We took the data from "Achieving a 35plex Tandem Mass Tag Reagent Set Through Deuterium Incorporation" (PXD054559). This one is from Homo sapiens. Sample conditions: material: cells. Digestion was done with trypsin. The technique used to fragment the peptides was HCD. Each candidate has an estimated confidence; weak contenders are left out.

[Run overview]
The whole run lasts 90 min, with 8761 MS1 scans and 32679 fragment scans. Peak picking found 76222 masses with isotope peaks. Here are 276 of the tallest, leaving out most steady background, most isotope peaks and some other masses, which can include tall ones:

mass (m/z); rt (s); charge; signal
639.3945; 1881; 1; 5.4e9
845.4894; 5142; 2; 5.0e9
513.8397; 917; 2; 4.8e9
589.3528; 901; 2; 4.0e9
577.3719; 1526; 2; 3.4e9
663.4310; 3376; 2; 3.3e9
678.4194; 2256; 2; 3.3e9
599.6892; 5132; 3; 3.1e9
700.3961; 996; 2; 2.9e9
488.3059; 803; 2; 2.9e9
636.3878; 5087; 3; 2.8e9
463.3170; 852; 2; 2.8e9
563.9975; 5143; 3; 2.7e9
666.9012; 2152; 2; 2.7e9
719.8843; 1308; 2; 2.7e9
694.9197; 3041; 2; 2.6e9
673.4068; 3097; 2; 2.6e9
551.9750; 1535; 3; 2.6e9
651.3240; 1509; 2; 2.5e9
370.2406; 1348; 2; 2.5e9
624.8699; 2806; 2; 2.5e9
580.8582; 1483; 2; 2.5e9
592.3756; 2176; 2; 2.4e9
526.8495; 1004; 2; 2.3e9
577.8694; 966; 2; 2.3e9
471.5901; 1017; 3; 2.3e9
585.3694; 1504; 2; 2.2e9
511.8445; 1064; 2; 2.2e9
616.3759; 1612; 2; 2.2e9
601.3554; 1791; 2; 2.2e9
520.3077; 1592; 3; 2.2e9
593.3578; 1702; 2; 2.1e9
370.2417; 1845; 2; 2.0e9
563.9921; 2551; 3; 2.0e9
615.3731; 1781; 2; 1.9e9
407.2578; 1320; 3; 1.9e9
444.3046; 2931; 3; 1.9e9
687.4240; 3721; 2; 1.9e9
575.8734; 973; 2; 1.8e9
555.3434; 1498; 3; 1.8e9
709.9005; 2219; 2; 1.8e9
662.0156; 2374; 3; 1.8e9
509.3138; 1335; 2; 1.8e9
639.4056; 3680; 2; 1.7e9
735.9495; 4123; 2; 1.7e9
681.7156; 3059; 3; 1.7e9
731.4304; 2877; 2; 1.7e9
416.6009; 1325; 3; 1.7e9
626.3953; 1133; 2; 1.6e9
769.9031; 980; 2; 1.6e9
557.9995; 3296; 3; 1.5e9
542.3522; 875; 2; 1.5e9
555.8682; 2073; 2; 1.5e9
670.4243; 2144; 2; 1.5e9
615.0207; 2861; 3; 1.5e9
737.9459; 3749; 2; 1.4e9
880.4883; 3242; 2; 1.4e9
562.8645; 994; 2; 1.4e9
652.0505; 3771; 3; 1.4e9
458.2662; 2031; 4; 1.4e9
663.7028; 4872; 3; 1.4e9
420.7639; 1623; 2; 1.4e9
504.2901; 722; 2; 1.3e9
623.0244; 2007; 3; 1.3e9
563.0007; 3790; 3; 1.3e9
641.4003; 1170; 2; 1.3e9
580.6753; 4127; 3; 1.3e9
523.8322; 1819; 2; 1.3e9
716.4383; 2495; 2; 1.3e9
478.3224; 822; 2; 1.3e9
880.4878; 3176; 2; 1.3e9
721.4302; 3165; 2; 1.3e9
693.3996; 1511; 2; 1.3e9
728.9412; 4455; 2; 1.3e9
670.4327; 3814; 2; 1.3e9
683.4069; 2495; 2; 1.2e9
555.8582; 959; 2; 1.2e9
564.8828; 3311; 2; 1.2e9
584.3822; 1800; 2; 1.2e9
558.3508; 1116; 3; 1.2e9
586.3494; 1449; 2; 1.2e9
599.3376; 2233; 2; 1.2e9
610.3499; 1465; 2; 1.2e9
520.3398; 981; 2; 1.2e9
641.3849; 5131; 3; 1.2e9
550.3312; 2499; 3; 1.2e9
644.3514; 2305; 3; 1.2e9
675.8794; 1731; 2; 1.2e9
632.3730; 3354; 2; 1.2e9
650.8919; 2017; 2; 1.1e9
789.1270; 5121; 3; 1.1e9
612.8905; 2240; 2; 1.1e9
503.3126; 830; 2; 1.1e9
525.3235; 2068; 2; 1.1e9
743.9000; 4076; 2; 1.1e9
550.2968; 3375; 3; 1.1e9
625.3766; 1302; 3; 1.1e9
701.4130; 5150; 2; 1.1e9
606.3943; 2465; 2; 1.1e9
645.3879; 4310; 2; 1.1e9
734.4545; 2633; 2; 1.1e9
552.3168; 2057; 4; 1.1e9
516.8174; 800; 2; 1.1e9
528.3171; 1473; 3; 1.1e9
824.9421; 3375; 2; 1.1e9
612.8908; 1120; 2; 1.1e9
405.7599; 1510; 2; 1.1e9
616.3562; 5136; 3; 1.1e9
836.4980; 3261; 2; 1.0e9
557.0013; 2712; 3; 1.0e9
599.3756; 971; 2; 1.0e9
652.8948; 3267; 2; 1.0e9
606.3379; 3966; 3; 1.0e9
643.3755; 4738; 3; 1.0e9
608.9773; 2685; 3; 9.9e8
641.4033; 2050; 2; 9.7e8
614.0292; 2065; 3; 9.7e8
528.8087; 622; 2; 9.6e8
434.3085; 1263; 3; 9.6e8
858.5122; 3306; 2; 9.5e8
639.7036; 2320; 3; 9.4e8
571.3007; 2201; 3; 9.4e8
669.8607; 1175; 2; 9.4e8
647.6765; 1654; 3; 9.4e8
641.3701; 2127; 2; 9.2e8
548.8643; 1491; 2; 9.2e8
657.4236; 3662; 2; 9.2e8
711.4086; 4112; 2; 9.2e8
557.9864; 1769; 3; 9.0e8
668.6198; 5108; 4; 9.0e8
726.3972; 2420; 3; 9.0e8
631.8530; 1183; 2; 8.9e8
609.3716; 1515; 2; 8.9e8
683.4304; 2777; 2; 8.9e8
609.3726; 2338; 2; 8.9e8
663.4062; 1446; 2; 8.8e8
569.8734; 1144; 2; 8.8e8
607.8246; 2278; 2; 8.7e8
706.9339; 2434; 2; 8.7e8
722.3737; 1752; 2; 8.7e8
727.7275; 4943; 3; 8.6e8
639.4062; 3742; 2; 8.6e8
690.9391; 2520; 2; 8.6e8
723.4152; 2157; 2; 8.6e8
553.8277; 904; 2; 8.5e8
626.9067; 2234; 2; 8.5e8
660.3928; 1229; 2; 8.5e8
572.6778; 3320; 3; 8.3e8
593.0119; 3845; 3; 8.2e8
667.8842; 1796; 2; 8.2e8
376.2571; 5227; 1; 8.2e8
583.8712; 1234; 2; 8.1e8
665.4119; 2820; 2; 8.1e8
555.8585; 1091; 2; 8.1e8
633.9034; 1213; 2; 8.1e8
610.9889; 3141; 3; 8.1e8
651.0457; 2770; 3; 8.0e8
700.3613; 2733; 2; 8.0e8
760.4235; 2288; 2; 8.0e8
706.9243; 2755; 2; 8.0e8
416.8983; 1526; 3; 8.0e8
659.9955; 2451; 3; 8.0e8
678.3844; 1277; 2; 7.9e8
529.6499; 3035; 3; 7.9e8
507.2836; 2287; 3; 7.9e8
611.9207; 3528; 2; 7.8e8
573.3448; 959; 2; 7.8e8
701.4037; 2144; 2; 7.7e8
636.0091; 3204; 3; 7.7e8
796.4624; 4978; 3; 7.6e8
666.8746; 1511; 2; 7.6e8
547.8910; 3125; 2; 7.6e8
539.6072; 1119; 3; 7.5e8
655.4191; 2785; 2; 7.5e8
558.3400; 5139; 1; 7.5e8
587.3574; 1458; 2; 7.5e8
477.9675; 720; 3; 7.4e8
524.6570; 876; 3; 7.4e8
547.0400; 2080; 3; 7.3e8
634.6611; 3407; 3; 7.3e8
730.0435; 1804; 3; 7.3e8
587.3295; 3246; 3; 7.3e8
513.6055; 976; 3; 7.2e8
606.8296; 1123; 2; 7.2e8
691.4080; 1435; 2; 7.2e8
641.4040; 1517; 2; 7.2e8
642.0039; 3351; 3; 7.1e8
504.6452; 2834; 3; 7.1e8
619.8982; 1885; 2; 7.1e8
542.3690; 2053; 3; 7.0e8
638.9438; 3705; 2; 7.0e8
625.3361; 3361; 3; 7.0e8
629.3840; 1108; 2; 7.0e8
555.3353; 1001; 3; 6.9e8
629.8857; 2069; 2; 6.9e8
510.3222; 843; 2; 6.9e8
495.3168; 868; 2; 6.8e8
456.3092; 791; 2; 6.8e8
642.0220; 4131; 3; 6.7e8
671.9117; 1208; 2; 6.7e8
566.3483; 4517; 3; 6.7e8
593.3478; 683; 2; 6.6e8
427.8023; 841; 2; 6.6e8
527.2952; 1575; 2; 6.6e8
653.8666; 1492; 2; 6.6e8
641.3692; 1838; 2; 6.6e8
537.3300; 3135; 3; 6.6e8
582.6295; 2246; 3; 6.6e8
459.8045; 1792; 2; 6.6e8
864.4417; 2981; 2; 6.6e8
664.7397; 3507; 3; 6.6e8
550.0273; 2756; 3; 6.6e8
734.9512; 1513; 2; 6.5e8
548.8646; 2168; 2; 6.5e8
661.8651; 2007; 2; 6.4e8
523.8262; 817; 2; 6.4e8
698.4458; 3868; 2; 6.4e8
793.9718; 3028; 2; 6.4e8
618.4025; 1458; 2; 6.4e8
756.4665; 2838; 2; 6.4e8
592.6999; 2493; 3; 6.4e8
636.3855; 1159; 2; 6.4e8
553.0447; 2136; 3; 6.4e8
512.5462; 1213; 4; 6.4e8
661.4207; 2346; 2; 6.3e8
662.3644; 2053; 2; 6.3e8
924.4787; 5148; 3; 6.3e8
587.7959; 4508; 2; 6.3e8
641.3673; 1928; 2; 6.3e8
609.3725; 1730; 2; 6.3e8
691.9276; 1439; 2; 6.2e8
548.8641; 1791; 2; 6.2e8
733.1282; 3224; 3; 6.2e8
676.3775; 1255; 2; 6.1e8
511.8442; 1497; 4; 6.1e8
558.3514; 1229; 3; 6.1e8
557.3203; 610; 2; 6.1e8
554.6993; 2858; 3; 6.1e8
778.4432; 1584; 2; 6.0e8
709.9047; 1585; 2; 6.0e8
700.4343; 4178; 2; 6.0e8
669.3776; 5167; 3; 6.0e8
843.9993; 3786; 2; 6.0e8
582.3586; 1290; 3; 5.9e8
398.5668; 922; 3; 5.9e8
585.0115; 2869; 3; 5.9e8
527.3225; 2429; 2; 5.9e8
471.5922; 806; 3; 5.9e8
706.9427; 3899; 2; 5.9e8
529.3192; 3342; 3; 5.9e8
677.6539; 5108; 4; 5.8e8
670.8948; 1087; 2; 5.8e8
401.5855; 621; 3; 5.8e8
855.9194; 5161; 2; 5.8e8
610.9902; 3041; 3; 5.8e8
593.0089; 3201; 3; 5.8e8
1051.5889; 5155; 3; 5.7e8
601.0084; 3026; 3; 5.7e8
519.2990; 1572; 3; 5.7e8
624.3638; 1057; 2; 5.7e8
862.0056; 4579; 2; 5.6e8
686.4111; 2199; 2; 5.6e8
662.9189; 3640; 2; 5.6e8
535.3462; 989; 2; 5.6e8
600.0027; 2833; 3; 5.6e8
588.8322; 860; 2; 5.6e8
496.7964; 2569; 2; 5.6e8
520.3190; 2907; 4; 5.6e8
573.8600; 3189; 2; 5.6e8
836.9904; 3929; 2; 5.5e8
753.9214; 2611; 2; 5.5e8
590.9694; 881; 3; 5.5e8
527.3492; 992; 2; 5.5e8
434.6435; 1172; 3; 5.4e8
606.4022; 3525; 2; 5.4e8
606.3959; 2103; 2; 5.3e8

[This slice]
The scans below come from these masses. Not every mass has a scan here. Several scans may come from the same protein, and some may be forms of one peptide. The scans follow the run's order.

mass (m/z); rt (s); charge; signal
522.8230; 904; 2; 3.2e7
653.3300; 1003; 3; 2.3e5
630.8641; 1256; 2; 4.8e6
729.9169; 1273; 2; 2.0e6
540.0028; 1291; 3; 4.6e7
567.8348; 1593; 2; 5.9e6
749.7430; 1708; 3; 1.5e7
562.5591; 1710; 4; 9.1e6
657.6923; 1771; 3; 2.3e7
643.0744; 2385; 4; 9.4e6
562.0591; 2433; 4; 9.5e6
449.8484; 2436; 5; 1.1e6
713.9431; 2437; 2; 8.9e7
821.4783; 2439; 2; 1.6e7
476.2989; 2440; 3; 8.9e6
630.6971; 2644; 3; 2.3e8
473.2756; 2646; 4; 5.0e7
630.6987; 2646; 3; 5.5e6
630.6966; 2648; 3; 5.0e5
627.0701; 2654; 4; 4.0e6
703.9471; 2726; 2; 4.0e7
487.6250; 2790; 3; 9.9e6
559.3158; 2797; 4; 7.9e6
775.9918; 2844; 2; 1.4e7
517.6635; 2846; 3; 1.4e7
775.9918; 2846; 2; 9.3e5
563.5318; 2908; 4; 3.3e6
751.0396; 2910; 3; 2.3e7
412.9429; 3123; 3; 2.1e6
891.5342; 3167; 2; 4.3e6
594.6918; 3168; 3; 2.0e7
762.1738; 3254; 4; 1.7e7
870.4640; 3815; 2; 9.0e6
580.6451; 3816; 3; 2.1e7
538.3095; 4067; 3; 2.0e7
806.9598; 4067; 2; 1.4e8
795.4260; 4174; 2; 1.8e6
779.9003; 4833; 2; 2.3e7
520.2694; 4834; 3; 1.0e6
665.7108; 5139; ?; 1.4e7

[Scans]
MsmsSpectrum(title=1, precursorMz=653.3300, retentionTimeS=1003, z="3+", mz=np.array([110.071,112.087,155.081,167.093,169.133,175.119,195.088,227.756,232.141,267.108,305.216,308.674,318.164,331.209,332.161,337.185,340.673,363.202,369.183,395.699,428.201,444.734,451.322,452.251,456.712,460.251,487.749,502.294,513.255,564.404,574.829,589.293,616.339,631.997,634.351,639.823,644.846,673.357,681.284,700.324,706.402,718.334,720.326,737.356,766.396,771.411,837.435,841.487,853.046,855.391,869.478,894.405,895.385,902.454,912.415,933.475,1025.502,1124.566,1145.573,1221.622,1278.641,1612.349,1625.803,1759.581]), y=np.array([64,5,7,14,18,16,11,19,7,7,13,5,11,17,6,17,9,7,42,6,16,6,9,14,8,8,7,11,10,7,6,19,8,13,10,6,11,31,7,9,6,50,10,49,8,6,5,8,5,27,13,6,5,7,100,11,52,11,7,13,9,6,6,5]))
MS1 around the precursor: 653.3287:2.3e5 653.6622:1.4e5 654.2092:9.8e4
Call: (tmtpro)-M(ox)NNGPVLGHEEEVGR
Reliability: 0.99
From: Type 2 lactosamine alpha-2,3-sialyltransferase (ST3GAL6, Q9Y274)
Peaks accounted for: y1 (175.119); y2 (232.141); y3 (331.209); y4 (460.251); y5 (589.293); y6 (718.334); y7 (855.391); y7^2 (428.201); y8 (912.415); y8^2 (456.712); y9 (1025.502); y9^2 (513.255); y10 (1124.566); y11 (1221.622); y12 (1278.641); y12^2 (639.823); b1 (452.251); b4 (737.356); b6 (933.475); y6-H2O (700.324); y8-H2O (894.405); y8-NH3 (895.385); b2-CH4SO (502.294); b3-CH4SO (616.339); b4-CH4SO (673.357); b4-NH3 (720.326); b6-CH4SO (869.478); prec-CH4SO^3 (631.997); internal GP (155.081); internal GH-CO (167.093); internal GH (195.088); internal HE (267.108); imm(H) (110.071); imm(R-NH3) (112.087); intact tag (305.216)

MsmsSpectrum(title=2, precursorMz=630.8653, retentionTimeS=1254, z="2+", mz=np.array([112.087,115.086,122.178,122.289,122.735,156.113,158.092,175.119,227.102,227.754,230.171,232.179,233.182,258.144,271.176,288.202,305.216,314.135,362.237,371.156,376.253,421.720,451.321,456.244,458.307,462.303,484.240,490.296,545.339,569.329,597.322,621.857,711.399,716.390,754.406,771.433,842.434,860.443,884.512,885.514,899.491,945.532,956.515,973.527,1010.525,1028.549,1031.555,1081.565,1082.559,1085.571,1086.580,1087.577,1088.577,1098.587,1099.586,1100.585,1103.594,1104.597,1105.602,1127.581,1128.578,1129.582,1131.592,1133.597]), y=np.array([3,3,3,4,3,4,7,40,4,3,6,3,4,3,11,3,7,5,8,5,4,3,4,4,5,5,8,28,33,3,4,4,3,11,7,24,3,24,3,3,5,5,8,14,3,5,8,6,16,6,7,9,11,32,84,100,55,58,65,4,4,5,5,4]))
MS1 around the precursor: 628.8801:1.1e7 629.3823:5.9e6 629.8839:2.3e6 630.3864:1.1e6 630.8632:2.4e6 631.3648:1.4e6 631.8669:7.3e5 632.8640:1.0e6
Call: (tmtpro)-GQPESGILR
Reliability: 0.99
From: Ubiquitin carboxyl-terminal hydrolase 8 (USP8, P40818)
Peaks accounted for: y1 (175.119); y2 (288.202); y4 (458.307); y5 (545.339); y7 (771.433); y8 (899.491); b1 (362.237); b2 (490.296); b4 (716.390); b6 (860.443); b7 (973.527); y1-NH3 (158.092); y2-NH3 (271.176); y7-NH3 (754.406); b3-H2O (569.329); b6-H2O (842.434); a2 (462.303); a7 (945.532); prec-H2O^2 (621.857); internal SGI (258.144); internal PES (314.135); internal PESG (371.156); internal PESGI (484.240); internal PESGIL (597.322); imm(R-NH3) (112.087); intact tag (305.216)

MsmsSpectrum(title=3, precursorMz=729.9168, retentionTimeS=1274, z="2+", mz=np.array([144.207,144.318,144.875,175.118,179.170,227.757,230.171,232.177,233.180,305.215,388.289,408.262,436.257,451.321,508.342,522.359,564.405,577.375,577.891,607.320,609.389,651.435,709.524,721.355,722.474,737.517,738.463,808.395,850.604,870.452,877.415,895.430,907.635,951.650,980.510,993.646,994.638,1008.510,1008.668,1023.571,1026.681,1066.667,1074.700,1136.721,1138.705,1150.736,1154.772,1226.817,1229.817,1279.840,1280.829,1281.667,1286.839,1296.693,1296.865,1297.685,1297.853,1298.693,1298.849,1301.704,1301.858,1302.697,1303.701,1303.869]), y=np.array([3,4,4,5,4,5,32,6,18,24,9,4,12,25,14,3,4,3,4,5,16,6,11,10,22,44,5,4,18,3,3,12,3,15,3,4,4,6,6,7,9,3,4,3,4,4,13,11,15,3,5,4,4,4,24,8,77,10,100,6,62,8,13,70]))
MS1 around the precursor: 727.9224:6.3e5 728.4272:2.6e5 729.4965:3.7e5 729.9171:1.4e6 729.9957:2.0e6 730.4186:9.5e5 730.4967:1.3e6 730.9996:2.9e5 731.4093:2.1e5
Call: (tmtpro)-MGNNSSIK(tmtpro)
Reliability: 0.90
From: Serine/threonine-protein kinase SIK3 (SIK3, Q9Y2K2)
Peaks accounted for: y1 (451.321); y2 (564.405); y3 (651.435); y4 (738.463); y7 (1023.571); b1 (436.257); b3 (607.320); b4 (721.355); b5 (808.395); b6 (895.430); b7 (1008.510); b6-H2O (877.415); a1 (408.262); a7 (980.510); intact tag (305.215)

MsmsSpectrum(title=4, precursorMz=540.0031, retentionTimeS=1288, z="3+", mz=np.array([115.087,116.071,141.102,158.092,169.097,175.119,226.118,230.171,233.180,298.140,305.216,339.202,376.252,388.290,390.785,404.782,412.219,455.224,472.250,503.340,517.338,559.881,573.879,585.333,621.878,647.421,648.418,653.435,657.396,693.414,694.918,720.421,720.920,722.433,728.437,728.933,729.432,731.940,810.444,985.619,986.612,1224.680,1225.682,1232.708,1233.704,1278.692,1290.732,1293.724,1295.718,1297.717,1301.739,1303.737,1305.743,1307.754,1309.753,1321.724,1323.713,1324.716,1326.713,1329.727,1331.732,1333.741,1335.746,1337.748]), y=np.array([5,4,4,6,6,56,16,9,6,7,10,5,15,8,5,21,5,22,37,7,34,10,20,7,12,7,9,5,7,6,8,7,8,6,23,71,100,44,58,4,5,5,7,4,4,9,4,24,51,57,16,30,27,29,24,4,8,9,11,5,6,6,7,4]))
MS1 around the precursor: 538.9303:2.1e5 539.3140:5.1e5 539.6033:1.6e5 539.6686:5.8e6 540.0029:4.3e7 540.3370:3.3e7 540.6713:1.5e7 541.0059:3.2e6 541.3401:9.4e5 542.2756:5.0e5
Call: (tmtpro)-AK(tmtpro)PQIPAER
Reliability: 0.99
From: Ubiquitin carboxyl-terminal hydrolase 8 (USP8, P40818)
Peaks accounted for: y1 (175.119); y4 (472.250); y5 (585.333); y7 (810.444); y8^2 (621.878); b1 (376.252); b2^2 (404.782); b4^2 (517.338); b5^2 (573.879); b8^2 (722.433); y1-NH3 (158.092); y4-NH3 (455.224); internal PAE (298.140); internal PQI (339.202); intact tag (305.216)

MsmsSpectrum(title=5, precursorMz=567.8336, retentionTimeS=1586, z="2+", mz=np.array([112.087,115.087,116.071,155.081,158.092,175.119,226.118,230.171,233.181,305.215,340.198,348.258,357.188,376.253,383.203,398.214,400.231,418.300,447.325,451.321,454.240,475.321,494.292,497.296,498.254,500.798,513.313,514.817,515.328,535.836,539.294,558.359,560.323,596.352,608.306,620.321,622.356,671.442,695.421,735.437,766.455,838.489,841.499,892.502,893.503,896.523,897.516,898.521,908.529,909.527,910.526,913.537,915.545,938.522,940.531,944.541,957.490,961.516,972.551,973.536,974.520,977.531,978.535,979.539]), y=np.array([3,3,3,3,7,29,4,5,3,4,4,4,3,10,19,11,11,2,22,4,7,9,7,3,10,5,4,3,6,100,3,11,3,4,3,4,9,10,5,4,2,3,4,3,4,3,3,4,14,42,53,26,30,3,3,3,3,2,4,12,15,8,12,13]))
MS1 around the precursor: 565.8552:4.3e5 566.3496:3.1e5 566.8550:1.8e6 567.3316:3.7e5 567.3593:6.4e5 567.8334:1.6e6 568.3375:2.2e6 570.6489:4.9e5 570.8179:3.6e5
Call: (tmtpro)-AVM(ox)LPGAR
Reliability: 0.98
From: 5'-3' exoribonuclease 2 (XRN2, Q9H0D6)
Peaks accounted for: y1 (175.119); y4 (400.231); y5 (513.313); b1 (376.253); b2 (475.321); b3 (622.356); b4 (735.437); y1-NH3 (158.092); y4-NH3 (383.203); y6-CH4SO (596.352); y7-CH4SO (695.421); b3-CH4SO (558.359); b4-CH4SO (671.442); a1 (348.258); a2 (447.325); prec-CH4SO^2 (535.836); internal PGA (226.118); imm(R-NH3) (112.087); intact tag (305.215)

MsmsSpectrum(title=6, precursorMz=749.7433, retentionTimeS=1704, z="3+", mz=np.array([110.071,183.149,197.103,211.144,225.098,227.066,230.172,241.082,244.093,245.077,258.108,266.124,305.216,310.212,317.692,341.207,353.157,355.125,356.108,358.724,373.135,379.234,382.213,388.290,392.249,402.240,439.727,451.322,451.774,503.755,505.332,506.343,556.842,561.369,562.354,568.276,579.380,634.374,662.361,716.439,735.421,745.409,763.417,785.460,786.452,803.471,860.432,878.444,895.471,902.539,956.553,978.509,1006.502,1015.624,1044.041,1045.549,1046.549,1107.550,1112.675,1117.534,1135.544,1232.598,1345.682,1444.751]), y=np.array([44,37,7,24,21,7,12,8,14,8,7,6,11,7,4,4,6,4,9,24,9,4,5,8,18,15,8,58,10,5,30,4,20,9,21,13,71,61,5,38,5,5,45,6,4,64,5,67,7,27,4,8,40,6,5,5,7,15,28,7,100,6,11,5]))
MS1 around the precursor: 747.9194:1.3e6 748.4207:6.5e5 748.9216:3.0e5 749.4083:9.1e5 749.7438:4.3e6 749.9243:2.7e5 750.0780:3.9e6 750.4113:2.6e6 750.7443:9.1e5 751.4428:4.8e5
Call: (tmtpro)-SLEEDQEPIVSHQK(tmtpro)
Reliability: 0.99
From: Elongin-A (ELOA, Q14241)
Peaks accounted for: y1 (451.322); y2 (579.380); y3 (716.439); y3^2 (358.724); y4 (803.471); y4^2 (402.240); y5 (902.539); y5^2 (451.774); y6 (1015.624); y7 (1112.675); y7^2 (556.842); b1 (392.249); b2 (505.332); b3 (634.374); b4 (763.417); b5 (878.444); b6 (1006.502); b7 (1135.544); b8 (1232.598); b9 (1345.682); b10 (1444.751); y2-H2O (561.369); y2-NH3 (562.354); y4-H2O (785.460); y4-NH3 (786.452); b4-H2O (745.409); b5-H2O (860.432); b7-H2O (1117.534); a4 (735.421); a6 (978.509); a7 (1107.550); internal PI-CO (183.149); internal SH-CO (197.103); internal PI (211.144); internal SH (225.098); internal ED-H2O (227.066); internal DQ (244.093); internal ED (245.077); internal QE (258.108); internal HQ (266.124); internal PIV (310.212); internal SHQ (353.157); internal EDQ-H2O (355.125); internal EDQ (373.135); internal PIVSHQ (662.361); imm(H) (110.071); intact tag (305.216)

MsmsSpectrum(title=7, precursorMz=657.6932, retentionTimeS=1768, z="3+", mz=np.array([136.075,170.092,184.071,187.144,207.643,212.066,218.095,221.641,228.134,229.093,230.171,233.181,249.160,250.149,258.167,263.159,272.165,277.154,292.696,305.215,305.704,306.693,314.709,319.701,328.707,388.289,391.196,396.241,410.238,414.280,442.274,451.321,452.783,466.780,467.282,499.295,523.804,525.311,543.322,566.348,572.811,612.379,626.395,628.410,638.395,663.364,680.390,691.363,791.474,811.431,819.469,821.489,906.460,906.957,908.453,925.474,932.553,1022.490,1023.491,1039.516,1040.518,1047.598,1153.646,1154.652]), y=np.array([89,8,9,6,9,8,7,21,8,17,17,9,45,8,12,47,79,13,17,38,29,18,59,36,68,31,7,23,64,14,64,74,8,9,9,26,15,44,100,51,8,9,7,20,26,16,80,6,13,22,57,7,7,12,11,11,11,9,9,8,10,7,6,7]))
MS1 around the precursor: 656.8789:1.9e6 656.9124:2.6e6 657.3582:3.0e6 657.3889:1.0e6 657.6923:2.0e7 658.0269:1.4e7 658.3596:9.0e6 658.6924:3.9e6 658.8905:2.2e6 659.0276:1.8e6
Call: (tmtpro)-HTIYINNMNDK(tmtpro)
Reliability: 0.99
From: U2 small nuclear ribonucleoprotein B'' (SNRPB2, P08579)
Peaks accounted for: y1 (451.321); y2 (566.348); y3 (680.390); y4 (811.431); y5 (925.474); y6 (1039.516); b1 (442.274); b1^2 (221.641); b2 (543.322); b2^2 (272.165); b3^2 (328.707); b4 (819.469); b4^2 (410.238); b5 (932.553); b5^2 (466.780); b6^2 (523.804); y3-NH3 (663.364); y5-NH3 (908.453); y6-NH3 (1022.490); b2-H2O (525.311); b2-H2O^2 (263.159); b3-H2O (638.395); b3-H2O^2 (319.701); a1 (414.280); a3 (628.410); a4 (791.474); internal IN (228.134); internal NN (229.093); internal IY-CO (249.160); internal IY (277.154); internal YIN (391.196); imm(Y) (136.075); intact tag (305.215); b5^2 isotope (467.282); y6-NH3 isotope (1023.491); y6 isotope (1040.518)

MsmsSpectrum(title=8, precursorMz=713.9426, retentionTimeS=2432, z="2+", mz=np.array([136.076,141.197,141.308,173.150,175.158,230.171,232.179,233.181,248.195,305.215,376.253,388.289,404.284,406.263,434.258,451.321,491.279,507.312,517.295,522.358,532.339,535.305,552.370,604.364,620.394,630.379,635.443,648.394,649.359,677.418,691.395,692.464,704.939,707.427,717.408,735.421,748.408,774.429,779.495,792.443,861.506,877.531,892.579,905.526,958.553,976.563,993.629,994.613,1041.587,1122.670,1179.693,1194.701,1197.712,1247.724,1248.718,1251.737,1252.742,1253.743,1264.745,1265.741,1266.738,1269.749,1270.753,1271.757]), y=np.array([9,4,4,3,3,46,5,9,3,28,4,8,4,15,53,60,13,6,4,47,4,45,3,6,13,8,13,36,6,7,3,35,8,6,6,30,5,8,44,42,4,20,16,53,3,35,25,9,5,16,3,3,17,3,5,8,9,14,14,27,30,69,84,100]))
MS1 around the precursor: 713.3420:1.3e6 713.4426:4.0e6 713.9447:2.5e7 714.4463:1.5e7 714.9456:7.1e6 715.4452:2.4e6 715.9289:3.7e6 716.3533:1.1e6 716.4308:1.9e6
Call: (tmtpro)-ETLSGLAK(tmtpro)
Reliability: 0.99
From: Peroxisomal biogenesis factor 19 (PEX19, P40855)
Peaks accounted for: y1 (451.321); y2 (522.358); y3 (635.443); y4 (692.464); y5 (779.495); y6 (892.579); y7 (993.629); b1 (434.258); b2 (535.305); b3 (648.394); b4 (735.421); b5 (792.443); b6 (905.526); b7 (976.563); b2-H2O (517.295); b3-H2O (630.379); b4-H2O (717.408); b5-H2O (774.429); b7-H2O (958.553); a1 (406.263); a2 (507.312); a3 (620.394); a4 (707.427); a6 (877.531); prec-H2O^2 (704.939); intact tag (305.215)

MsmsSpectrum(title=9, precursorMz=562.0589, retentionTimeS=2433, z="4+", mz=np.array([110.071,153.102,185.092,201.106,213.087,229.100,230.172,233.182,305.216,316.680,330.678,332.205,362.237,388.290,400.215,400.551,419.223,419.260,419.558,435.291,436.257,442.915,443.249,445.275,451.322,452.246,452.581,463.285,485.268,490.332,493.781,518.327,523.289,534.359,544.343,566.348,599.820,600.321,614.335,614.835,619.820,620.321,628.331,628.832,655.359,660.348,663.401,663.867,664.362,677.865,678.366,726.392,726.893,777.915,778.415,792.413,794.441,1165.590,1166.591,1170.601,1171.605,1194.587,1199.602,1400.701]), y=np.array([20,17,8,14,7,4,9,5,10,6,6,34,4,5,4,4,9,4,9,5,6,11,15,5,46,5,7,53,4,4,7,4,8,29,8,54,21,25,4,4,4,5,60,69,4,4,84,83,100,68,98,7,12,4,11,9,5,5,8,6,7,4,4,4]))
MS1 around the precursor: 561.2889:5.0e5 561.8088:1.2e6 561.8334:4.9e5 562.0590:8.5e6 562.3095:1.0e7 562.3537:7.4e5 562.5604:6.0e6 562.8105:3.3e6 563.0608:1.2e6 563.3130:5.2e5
Call: (tmtpro)-MSHLGRPDGVPMPDK(tmtpro)
Reliability: 0.99
From: Phosphoglycerate kinase 1 (PGK1, P00558) (or a close relative)
Peaks accounted for: y1 (451.322); y2 (566.348); y3 (663.401); y3^2 (332.205); y4 (794.441); b1 (436.257); b2 (523.289); b3 (660.348); b3^2 (330.678); b6^2 (493.781); b8^2 (599.820); b8^3 (400.215); b9^2 (628.331); b9^3 (419.223); b10^2 (677.865); b10^3 (452.246); b11^2 (726.392); b6-NH3^2 (485.268); b9-NH3^2 (619.820); imm(H) (110.071); intact tag (305.216); b8^3 isotope (400.551); b9^3 isotope (419.558); b10^3 isotope (452.581); b8^2 isotope (600.321); b9-NH3^2 isotope (620.321); b9^2 isotope (628.832); b10^2 isotope (678.366); b11^2 isotope (726.893)

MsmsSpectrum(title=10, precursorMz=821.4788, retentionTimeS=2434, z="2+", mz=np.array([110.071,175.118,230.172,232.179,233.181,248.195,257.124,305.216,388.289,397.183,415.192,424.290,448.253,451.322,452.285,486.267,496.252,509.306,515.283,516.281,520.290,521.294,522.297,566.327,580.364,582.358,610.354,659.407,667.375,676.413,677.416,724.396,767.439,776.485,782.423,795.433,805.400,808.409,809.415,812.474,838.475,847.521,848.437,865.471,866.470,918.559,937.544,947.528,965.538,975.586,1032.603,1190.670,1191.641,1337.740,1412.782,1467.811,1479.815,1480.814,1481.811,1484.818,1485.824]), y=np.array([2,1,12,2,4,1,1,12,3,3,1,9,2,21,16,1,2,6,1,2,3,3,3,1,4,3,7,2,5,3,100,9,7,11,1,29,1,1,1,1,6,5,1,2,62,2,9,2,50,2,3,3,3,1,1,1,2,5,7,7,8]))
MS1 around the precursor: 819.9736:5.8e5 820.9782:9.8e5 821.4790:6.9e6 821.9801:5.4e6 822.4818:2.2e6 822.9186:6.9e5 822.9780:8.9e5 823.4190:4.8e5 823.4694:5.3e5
Call: (tmtpro)-FGTGGAAVPEK(tmtpro)
Reliability: 0.99
From: Elongin-A (ELOA, Q14241)
Peaks accounted for: y1 (451.322); y2 (580.364); y3 (677.416); y4 (776.485); y5 (847.521); y6 (918.559); y7 (975.586); y8 (1032.603); y10 (1190.670); b1 (452.285); b2 (509.306); b3 (610.354); b4 (667.375); b5 (724.396); b6 (795.433); b7 (866.470); b8 (965.538); b10 (1191.641); y3-H2O (659.407); b8-H2O (947.528); a1 (424.290); a3 (582.358); a6 (767.439); a7 (838.475); a8 (937.544); prec-H2O^2 (812.474); internal GGAA (257.124); intact tag (305.216)

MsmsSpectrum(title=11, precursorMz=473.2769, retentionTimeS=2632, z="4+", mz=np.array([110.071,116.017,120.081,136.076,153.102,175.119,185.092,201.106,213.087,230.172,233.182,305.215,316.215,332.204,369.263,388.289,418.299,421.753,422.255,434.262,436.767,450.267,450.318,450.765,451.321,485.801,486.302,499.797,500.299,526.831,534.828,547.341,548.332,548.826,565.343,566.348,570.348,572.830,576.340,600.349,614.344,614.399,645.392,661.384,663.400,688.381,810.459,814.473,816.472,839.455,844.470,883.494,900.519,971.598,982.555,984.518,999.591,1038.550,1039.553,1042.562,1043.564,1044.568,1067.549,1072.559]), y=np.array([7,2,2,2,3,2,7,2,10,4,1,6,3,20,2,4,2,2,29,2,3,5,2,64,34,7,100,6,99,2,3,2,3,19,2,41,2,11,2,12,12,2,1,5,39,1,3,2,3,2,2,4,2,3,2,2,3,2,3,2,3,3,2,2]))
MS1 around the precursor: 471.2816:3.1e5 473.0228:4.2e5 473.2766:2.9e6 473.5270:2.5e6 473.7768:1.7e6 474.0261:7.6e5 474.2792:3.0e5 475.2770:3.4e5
Against scan 9, the neutral mass is about 355.13 Da lighter. Shared peaks include scan 9's y1, y2, y3 and y3^2. Shifted by that mass, divided by the ion's charge: scan 9's b6^2 to 316.215 (b3^2 here), b8^2 to 422.255 (b5^2 here), b9^2 to 450.765 (b6^2 here), b10^2 to 500.299 (b7^2 here), b11^2 to 548.826 (b8^2 here).
Call: (tmtpro)-LGRPDGVPMPDK(tmtpro)
Reliability: 0.99
From: Phosphoglycerate kinase 1 (PGK1, P00558) (or a close relative)
Peaks accounted for: y1 (451.321); y2 (566.348); y3 (663.400); y3^2 (332.204); b1 (418.299); b3^2 (316.215); b5^2 (422.255); b6 (900.519); b6^2 (450.765); b7 (999.591); b7^2 (500.299); b8^2 (548.826); b9^2 (614.344); y2-H2O (548.332); y3-H2O (645.392); b3-NH3 (614.399); b6-NH3 (883.494); a7 (971.598); internal PD-CO (185.092); internal PD (213.087); intact tag (305.215)

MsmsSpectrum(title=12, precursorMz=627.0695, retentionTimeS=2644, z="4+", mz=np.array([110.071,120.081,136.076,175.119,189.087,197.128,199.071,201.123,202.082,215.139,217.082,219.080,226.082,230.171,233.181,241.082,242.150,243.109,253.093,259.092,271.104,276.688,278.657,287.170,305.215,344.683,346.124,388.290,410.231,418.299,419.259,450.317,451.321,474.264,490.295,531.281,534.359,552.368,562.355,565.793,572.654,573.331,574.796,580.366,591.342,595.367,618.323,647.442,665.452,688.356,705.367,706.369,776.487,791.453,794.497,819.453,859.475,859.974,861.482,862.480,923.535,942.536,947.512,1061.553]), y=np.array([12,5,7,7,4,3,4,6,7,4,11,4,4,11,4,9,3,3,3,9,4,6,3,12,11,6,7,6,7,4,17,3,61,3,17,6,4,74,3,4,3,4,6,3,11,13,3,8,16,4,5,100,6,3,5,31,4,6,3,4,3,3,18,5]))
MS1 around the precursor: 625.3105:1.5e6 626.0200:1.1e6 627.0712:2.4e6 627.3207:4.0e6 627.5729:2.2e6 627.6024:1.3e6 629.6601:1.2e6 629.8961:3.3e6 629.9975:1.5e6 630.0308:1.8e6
Call: (tmtpro)-NATDLQNSSMSEEELTK(tmtpro)
Reliability: 0.99
From: Peroxisomal biogenesis factor 19 (PEX19, P40855)
Peaks accounted for: y1 (451.321); y2 (552.368); y2^2 (276.688); y3 (665.452); y4 (794.497); y5 (923.535); b1 (419.259); b2 (490.295); b3 (591.342); b4 (706.369); b5 (819.453); b6 (947.512); b7 (1061.553); y2-H2O (534.359); y3-H2O (647.442); y4-H2O (776.487); b3-H2O (573.331); b4-H2O (688.356); a5 (791.453); internal TD-CO (189.087); internal LT-H2O (197.128); internal TD-H2O (199.071); internal NS (202.082); internal LT (215.139); internal TD (217.082); internal SM (219.080); internal EE-H2O (241.082); internal LQ (242.150); internal QN (243.109); internal EE (259.092); internal SEE (346.124); intact tag (305.215)

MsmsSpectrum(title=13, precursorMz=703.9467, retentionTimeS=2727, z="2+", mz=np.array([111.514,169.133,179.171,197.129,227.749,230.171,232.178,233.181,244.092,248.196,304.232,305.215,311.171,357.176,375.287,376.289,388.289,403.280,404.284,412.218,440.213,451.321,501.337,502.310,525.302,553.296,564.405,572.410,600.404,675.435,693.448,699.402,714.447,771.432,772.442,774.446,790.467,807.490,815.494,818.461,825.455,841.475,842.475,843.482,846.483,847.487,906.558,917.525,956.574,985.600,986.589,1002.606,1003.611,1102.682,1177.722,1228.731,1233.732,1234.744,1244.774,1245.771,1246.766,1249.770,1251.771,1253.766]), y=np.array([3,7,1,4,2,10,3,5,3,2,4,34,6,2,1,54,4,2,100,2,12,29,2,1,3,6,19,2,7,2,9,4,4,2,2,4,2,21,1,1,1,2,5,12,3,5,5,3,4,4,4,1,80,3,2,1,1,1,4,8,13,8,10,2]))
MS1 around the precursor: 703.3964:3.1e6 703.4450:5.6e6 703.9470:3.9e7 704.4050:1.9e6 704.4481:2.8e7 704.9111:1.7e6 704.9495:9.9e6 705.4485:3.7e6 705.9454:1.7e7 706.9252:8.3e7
Call: (tmtpro)-VPVNELK(tmtpro)
Reliability: 0.99
From: Large ribosomal subunit protein bL19m (MRPL19, P49406)
Peaks accounted for: y1 (451.321); y2 (564.405); y3 (693.448); y4 (807.490); y5 (906.558); y6 (1003.611); y6^2 (502.310); b1 (404.284); b2 (501.337); b3 (600.404); b4 (714.447); b5 (843.482); b6 (956.574); y3-H2O (675.435); y4-NH3 (790.467); y6-H2O (985.600); y6-NH3 (986.589); a1 (376.289); a3 (572.410); a5 (815.494); internal PV-CO (169.133); internal PV (197.129); internal NE (244.092); internal PVN (311.171); internal NEL (357.176); internal PVNE (440.213); internal PVNEL (553.296); intact tag (305.215)

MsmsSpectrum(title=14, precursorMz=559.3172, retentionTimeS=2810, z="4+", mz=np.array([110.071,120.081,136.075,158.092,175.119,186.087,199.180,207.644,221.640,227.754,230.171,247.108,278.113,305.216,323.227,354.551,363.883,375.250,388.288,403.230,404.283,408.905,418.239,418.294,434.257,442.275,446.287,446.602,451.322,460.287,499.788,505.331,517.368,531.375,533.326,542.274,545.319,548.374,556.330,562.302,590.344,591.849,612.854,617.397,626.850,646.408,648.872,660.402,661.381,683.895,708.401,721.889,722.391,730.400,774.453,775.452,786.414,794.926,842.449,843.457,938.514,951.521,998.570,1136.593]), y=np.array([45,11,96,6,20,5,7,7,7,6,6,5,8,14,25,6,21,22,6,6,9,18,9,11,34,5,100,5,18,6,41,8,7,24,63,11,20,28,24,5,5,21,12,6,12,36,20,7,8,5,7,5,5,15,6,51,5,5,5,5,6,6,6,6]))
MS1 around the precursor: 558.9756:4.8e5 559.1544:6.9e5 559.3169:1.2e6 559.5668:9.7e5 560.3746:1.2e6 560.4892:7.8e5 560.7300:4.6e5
Call: (tmtpro)-EVLEYNAIGGK(tmtpro)YNR
Reliability: 0.99
From: Farnesyl pyrophosphate synthase (FDPS, P14324)
Peaks accounted for: y1 (175.119); y6 (998.570); y6^2 (499.788); y7^2 (556.330); y8^2 (591.849); y9^2 (648.872); y10^2 (730.400); y11^2 (794.926); b1 (434.257); b2 (533.326); b3 (646.408); b4 (775.452); b5 (938.514); y1-NH3 (158.092); y10-NH3^2 (721.889); y11-NH3^2 (786.414); a2 (505.331); internal NA (186.087); internal YN (278.113); imm(Y) (136.075); intact tag (305.216); y10-NH3^2 isotope (722.391)

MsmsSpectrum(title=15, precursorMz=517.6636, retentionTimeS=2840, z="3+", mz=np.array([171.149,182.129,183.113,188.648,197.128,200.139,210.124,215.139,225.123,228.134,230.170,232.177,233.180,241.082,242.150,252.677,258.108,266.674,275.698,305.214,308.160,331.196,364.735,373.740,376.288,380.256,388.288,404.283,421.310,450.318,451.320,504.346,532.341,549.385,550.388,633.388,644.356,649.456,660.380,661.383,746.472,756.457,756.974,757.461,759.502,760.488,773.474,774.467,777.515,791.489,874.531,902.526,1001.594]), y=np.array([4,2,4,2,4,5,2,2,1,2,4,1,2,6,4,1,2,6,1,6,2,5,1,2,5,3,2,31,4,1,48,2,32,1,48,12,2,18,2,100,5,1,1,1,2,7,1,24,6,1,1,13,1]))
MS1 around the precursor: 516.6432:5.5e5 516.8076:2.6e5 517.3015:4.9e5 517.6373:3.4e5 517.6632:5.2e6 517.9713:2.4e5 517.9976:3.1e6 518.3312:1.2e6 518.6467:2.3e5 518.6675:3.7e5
Call: (tmtpro)-VQEIQVVK(tmtpro)
Reliability: 0.99
From: Large ribosomal subunit protein bL19m (MRPL19, P49406)
Peaks accounted for: y1 (451.320); y2 (550.388); y2^2 (275.698); y3 (649.456); y4 (777.515); b1 (404.283); b2 (532.341); b3 (661.383); b4 (774.467); b5 (902.526); b6 (1001.594); y4-H2O (759.502); y4-NH3 (760.488); b3-NH3 (644.356); b4-H2O (756.457); a1 (376.288); a2 (504.346); a3 (633.388); a4 (746.472); a5 (874.531); internal QV-CO (200.139); internal QV (228.134); internal IQ (242.150); internal QE (258.108); intact tag (305.214)

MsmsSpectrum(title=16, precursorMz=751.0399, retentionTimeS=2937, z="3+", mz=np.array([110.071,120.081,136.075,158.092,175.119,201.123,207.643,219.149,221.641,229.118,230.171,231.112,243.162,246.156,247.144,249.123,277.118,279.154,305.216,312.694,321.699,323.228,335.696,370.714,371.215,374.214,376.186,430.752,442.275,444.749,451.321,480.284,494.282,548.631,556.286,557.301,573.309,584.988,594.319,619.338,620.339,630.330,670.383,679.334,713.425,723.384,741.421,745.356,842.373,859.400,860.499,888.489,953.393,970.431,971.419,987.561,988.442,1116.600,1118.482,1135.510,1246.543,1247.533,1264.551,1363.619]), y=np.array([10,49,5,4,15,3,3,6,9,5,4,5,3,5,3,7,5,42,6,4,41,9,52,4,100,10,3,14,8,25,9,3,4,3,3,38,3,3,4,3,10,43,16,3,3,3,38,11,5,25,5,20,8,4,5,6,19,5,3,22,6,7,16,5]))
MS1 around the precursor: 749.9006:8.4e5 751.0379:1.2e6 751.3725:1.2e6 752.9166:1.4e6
Call: (tmtpro)-HDIAFVEFENDGQAGAAR
Reliability: 0.99
From: U2 small nuclear ribonucleoprotein B'' (SNRPB2, P08579)
Peaks accounted for: y1 (175.119); y2 (246.156); y4 (374.214); y6 (573.309); y7 (630.330); y8 (745.356); y9 (859.400); y10 (988.442); y11 (1135.510); y12 (1264.551); y13 (1363.619); b1 (442.275); b1^2 (221.641); b2 (557.301); b2^2 (279.154); b3 (670.383); b3^2 (335.696); b4 (741.421); b4^2 (371.215); b5 (888.489); b5^2 (444.749); b6 (987.561); b6^2 (494.282); b7 (1116.600); y1-NH3 (158.092); y6-NH3 (556.286); y9-NH3 (842.373); y10-H2O (970.431); y10-NH3 (971.419); y11-NH3 (1118.482); y12-H2O (1246.543); y12-NH3 (1247.533); a4 (713.425); a5 (860.499); internal DI-CO (201.123); internal FV-CO (219.149); internal DI (229.118); internal FV (247.144); internal EF-CO (249.123); internal EF (277.118); internal FVE (376.186); imm(H) (110.071); imm(F) (120.081); intact tag (305.216)

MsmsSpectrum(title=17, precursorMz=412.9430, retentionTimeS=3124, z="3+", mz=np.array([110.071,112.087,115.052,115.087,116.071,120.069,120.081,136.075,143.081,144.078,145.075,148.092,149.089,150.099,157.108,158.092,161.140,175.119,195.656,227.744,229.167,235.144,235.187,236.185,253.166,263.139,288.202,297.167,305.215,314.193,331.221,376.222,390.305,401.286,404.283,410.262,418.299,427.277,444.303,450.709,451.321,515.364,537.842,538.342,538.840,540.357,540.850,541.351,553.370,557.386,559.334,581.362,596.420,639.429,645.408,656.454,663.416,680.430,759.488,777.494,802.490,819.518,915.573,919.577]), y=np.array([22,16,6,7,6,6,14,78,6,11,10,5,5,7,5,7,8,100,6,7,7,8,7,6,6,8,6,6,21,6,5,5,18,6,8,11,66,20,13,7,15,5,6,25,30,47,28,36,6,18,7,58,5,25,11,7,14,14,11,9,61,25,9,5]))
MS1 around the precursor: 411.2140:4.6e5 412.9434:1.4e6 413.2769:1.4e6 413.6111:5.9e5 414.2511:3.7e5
Call: (tmtpro)-IYVLLRR
Reliability: 0.99
From: Enhancer of rudimentary homolog (ERH, P84090)
Peaks accounted for: y1 (175.119); y2 (331.221); y3 (444.303); y4 (557.386); y5 (656.454); y6 (819.518); y6^2 (410.262); b1 (418.299); b2 (581.362); b3 (680.430); y1-H2O (157.108); y1-NH3 (158.092); y2-NH3 (314.193); y3-NH3 (427.277); y4-NH3 (540.357); y5-NH3 (639.429); y6-NH3 (802.490); a1 (390.305); a2 (553.370); internal YV-CO (235.144); internal YV (263.139); internal YVL (376.222); imm(R-NH3) (112.087); imm(Y) (136.075); intact tag (305.215)

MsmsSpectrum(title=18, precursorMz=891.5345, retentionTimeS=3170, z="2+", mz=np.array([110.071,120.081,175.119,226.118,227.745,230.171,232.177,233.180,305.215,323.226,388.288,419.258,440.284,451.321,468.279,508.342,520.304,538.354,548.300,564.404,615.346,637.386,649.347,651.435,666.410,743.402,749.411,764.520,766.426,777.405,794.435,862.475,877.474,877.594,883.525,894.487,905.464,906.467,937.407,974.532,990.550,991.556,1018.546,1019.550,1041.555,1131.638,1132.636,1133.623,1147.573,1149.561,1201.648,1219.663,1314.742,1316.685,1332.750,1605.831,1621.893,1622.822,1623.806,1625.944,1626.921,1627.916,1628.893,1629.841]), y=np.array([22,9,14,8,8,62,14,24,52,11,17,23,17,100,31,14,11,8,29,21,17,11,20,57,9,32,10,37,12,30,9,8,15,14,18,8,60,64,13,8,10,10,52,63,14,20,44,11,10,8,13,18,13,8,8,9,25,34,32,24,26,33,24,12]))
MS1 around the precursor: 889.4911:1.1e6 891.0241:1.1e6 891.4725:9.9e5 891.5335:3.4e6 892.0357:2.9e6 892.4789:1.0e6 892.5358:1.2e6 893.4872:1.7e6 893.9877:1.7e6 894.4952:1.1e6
Call: (tmtpro)-NETQQIISLK(tmtpro)
Reliability: 0.99
From: RUN and FYVE domain-containing protein 2 (RUFY2, Q8WXA3)
Peaks accounted for: y1 (451.321); y2 (564.404); y3 (651.435); y4 (764.520); b1 (419.258); b2 (548.300); b3 (649.347); b4 (777.405); b5 (905.464); b6 (1018.546); b7 (1131.638); b8-NH3 (1201.648); a2 (520.304); a4 (749.411); a5 (877.474); a6 (990.550); intact tag (305.215); b5 isotope (906.467); a6 isotope (991.556); b6 isotope (1019.550)

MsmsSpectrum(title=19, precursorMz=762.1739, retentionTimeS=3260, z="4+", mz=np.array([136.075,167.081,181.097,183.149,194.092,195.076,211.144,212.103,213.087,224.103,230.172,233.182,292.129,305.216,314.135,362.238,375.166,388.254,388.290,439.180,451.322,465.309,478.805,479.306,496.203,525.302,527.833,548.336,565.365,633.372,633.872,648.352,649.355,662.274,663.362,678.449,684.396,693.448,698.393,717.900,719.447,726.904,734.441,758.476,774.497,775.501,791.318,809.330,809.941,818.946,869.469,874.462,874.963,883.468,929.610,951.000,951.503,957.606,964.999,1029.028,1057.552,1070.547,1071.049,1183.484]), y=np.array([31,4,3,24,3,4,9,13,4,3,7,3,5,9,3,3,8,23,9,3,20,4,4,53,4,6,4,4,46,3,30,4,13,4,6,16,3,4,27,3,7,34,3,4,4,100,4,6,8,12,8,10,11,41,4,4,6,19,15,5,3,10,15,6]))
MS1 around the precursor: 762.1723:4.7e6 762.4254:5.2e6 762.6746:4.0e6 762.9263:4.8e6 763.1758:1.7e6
Call: (tmtpro)-GYK(tmtpro)PPDEGPSEYQTIPLNK(tmtpro)
Reliability: 0.99
From: COP9 signalosome complex subunit 5 (COPS5, Q92905)
Peaks accounted for: y1 (451.322); y2 (565.365); y3 (678.449); y4 (775.501); y4^2 (388.254); b1 (362.238); b2 (525.302); b3 (957.606); b3^2 (479.306); b4^2 (527.833); b6^2 (633.872); b7^2 (698.393); b8^2 (726.904); b10^2 (818.946); b11^2 (883.468); b12^2 (964.999); b13^2 (1029.028); y2-NH3 (548.336); y4-NH3 (758.476); b8-H2O^2 (717.900); b10-H2O^2 (809.941); b11-H2O^2 (874.462); b11-NH3^2 (874.963); b14-H2O^2 (1070.547); b14-NH3^2 (1071.049); a3 (929.610); internal IP-CO (183.149); internal IP (211.144); internal PD (213.087); internal YQ (292.129); internal PSE (314.135); internal PPDE (439.180); internal PPDEG (496.203); imm(Y) (136.075); intact tag (305.216)

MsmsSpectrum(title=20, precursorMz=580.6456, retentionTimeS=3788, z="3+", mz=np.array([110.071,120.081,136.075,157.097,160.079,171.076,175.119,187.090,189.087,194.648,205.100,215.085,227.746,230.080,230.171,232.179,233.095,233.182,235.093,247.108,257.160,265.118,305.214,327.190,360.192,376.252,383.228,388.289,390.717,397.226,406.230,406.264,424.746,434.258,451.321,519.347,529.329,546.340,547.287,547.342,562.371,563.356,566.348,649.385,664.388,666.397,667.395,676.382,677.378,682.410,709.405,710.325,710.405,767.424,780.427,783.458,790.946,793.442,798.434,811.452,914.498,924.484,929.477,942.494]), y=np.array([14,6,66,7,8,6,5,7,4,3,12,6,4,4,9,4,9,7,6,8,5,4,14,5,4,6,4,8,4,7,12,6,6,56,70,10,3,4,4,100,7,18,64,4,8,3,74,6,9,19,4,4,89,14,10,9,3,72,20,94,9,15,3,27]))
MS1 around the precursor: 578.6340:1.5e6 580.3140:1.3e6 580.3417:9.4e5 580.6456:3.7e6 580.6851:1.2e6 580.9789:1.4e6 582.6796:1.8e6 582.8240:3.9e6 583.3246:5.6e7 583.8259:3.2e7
Call: (tmtpro)-ELYTMMTDK(tmtpro)
Reliability: 0.99
From: Ubiquitin carboxyl-terminal hydrolase 8 (USP8, P40818)
Peaks accounted for: y1 (451.321); y2 (566.348); y3 (667.395); y4 (798.434); y5 (929.477); b1 (434.258); b2 (547.342); b3 (710.405); b4 (811.452); b5 (942.494); y3-H2O (649.385); y4-H2O (780.427); y4-H2O^2 (390.717); b2-H2O (529.329); b4-H2O (793.442); b5-H2O (924.484); a1 (406.264); a2 (519.347); a3 (682.410); a4 (783.458); a5 (914.498); internal TM-CO (205.100); internal TM-H2O (215.085); internal TM (233.095); internal YT-H2O (247.108); internal YT (265.118); imm(Y) (136.075); intact tag (305.214)

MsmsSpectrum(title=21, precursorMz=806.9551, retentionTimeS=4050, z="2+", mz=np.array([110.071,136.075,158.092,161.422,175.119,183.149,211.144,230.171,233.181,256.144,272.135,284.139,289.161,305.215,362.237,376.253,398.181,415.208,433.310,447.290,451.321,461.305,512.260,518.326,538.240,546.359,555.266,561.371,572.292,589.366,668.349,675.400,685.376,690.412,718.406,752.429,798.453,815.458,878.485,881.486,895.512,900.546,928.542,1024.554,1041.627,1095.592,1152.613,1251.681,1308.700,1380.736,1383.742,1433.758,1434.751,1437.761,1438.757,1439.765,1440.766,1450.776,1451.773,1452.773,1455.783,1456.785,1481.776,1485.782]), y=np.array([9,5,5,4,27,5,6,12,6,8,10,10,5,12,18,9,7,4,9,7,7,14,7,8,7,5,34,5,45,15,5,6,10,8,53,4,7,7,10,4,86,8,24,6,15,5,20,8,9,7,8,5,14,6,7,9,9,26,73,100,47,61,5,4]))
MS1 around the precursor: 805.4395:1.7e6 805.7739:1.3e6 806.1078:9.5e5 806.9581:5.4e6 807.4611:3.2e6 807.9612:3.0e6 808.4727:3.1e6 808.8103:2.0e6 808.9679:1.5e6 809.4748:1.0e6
Call: (tmtpro)-GVGAEPLLPWNR
Reliability: 0.90
From: 5'-3' exoribonuclease 2 (XRN2, Q9H0D6)
Peaks accounted for: y1 (175.119); y2 (289.161); y4 (572.292); y5 (685.376); y6 (798.453); y7 (895.512); y8 (1024.554); y9 (1095.592); y10 (1152.613); y11 (1251.681); b1 (362.237); b2 (461.305); b3 (518.326); b4 (589.366); b5 (718.406); b6 (815.458); b7 (928.542); b8 (1041.627); y1-NH3 (158.092); y2-NH3 (272.135); y4-NH3 (555.266); y5-NH3 (668.349); y7-NH3 (878.485); a2 (433.310); a4 (561.371); a5 (690.412); a7 (900.546); internal PL-CO (183.149); internal PL (211.144); internal PW-CO (256.144); internal PW (284.139); internal PWN (398.181); intact tag (305.215)

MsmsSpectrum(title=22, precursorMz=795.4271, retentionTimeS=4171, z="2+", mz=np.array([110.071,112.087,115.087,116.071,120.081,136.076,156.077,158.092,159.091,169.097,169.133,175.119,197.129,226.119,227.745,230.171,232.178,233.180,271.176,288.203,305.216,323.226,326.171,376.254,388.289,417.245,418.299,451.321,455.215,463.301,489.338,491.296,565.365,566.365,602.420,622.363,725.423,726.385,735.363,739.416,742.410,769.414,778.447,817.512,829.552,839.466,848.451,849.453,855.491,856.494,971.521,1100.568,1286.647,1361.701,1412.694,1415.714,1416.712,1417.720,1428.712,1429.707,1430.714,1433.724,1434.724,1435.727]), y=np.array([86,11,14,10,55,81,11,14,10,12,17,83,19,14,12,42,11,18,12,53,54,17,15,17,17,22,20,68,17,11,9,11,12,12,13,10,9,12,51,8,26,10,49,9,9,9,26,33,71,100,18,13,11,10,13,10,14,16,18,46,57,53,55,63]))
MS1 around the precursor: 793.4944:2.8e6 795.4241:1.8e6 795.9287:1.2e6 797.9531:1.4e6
Call: (tmtpro)-WEDIPVEELR
Reliability: 0.99
From: Leukemia inhibitory factor receptor (LIFR, P42702)
Peaks accounted for: y1 (175.119); y2 (288.203); y3 (417.245); y6 (742.410); y7 (855.491); b1 (491.296); b3 (735.363); b4 (848.451); y1-NH3 (158.092); y2-NH3 (271.176); a1 (463.301); internal DIP (326.171); internal EDIP (455.215); imm(R-NH3) (112.087); imm(W) (159.091); intact tag (305.216)

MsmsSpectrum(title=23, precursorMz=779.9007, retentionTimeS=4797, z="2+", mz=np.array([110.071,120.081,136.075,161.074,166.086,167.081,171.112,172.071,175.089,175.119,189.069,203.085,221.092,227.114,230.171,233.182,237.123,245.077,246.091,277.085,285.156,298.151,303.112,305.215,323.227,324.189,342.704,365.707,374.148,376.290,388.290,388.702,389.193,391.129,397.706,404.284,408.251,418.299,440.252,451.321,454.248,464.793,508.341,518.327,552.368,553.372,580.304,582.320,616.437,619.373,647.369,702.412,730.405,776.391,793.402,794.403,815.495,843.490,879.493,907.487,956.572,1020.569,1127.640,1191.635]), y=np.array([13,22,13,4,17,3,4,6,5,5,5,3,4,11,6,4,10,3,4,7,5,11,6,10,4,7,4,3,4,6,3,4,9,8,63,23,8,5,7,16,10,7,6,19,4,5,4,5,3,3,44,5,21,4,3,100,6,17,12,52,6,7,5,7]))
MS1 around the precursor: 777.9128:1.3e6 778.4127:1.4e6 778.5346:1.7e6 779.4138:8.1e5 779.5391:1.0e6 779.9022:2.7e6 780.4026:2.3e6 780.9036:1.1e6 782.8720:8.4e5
Call: (tmtpro)-VNEM(ox)IIGGGMAF
Reliability: 0.99
From: Phosphoglycerate kinase 1 (PGK1, P00558)
Peaks accounted for: y1 (166.086); y2 (237.123); b1 (404.284); b2 (518.327); b3 (647.369); b4 (794.403); b5 (907.487); b6 (1020.569); b9 (1191.635); b4-CH4SO (730.405); b4-H2O (776.391); b5-CH4SO (843.490); b6-CH4SO (956.572); b9-CH4SO (1127.640); a1 (376.290); a3 (619.373); a5 (879.493); internal GM-CO (161.074); internal IG (171.112); internal GGG (172.071); internal MA-CO (175.089); internal GM (189.069); internal MA (203.085); internal GGM (246.091); internal EM(ox) (277.085); internal IGGG (285.156); internal GGGM (303.112); internal NEM(ox) (391.129); imm(F) (120.081); intact tag (305.215)

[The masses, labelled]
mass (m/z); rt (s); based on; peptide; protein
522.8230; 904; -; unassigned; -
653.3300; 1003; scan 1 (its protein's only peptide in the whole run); (tmtpro)-M(ox)NNGPVLGHEEEVGR; ST3GAL6 (rests on one peptide)
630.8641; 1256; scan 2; (tmtpro)-GQPESGILR; USP8
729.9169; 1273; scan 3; (tmtpro)-MGNNSSIK(tmtpro); SIK3
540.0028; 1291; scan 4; (tmtpro)-AK(tmtpro)PQIPAER; USP8
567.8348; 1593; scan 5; (tmtpro)-AVM(ox)LPGAR; XRN2
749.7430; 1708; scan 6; (tmtpro)-SLEEDQEPIVSHQK(tmtpro); ELOA
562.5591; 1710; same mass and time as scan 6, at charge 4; (tmtpro)-SLEEDQEPIVSHQK(tmtpro); ELOA
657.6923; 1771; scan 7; (tmtpro)-HTIYINNMNDK(tmtpro); SNRPB2
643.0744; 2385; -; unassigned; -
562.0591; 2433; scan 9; (tmtpro)-MSHLGRPDGVPMPDK(tmtpro); PGK1 (or a close relative)
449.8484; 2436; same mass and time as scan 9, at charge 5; (tmtpro)-MSHLGRPDGVPMPDK(tmtpro); PGK1 (or a close relative)
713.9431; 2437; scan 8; (tmtpro)-ETLSGLAK(tmtpro); PEX19
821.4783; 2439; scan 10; (tmtpro)-FGTGGAAVPEK(tmtpro); ELOA
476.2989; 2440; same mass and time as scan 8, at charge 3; (tmtpro)-ETLSGLAK(tmtpro); PEX19
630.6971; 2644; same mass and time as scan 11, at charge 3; (tmtpro)-LGRPDGVPMPDK(tmtpro); PGK1 (or a close relative)
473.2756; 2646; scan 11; (tmtpro)-LGRPDGVPMPDK(tmtpro); PGK1 (or a close relative)
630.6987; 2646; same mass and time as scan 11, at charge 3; (tmtpro)-LGRPDGVPMPDK(tmtpro); PGK1 (or a close relative)
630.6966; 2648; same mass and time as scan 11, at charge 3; (tmtpro)-LGRPDGVPMPDK(tmtpro); PGK1 (or a close relative)
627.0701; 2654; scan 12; (tmtpro)-NATDLQNSSMSEEELTK(tmtpro); PEX19
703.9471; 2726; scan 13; (tmtpro)-VPVNELK(tmtpro); MRPL19
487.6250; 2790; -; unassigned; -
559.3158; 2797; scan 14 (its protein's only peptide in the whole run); (tmtpro)-EVLEYNAIGGK(tmtpro)YNR; FDPS (rests on one peptide)
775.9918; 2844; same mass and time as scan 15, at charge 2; (tmtpro)-VQEIQVVK(tmtpro); MRPL19
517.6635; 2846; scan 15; (tmtpro)-VQEIQVVK(tmtpro); MRPL19
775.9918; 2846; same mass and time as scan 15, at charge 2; (tmtpro)-VQEIQVVK(tmtpro); MRPL19
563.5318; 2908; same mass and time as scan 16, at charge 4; (tmtpro)-HDIAFVEFENDGQAGAAR; SNRPB2
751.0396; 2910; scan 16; (tmtpro)-HDIAFVEFENDGQAGAAR; SNRPB2
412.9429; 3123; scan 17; (tmtpro)-IYVLLRR; ERH
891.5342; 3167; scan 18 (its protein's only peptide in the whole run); (tmtpro)-NETQQIISLK(tmtpro); RUFY2 (rests on one peptide)
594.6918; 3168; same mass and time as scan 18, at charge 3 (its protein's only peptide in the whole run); (tmtpro)-NETQQIISLK(tmtpro); RUFY2 (rests on one peptide)
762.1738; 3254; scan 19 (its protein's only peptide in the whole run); (tmtpro)-GYK(tmtpro)PPDEGPSEYQTIPLNK(tmtpro); COPS5 (rests on one peptide)
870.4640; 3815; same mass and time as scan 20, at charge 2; (tmtpro)-ELYTMMTDK(tmtpro); USP8
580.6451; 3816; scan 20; (tmtpro)-ELYTMMTDK(tmtpro); USP8
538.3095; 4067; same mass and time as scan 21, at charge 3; (tmtpro)-GVGAEPLLPWNR; XRN2
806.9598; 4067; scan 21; (tmtpro)-GVGAEPLLPWNR; XRN2
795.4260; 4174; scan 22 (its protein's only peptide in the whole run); (tmtpro)-WEDIPVEELR; LIFR (rests on one peptide)
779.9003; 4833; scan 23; (tmtpro)-VNEM(ox)IIGGGMAF; PGK1
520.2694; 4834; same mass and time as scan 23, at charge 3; (tmtpro)-VNEM(ox)IIGGGMAF; PGK1
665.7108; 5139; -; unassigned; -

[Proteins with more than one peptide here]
- Scans 2, 4 and 20: 3 peptides of Ubiquitin carboxyl-terminal hydrolase 8 (USP8, P40818). These scans cover residues 187-195, 607-615 and 698-706 of its 1118 residues.
- Scans 5 and 21: 2 peptides of 5'-3' exoribonuclease 2 (XRN2, Q9H0D6). These scans cover residues 768-775 and 884-895 of its 950 residues.
- Scans 6 and 10: 2 peptides of Elongin-A (ELOA, Q14241). These scans cover residues 196-209 and 683-693 of its 772 residues.
- Scans 7 and 16: 2 peptides of U2 small nuclear ribonucleoprotein B'' (SNRPB2, P08579). These scans cover residues 7-17 and 187-204 of its 225 residues.
- Scans 8 and 12: 2 peptides of Peroxisomal biogenesis factor 19 (PEX19, P40855). These scans cover residues 131-155 of its 299 residues.
- Scans 9, 11 and 23: 3 peptides of Phosphoglycerate kinase 1 (PGK1, P00558). These scans cover residues 61-75 and 231-242 of its 417 residues. 2 of the peptides could also come from a close relative.
- Scans 13 and 15: 2 peptides of Large ribosomal subunit protein bL19m (MRPL19, P49406). These scans cover residues 171-178 and 215-221 of its 292 residues.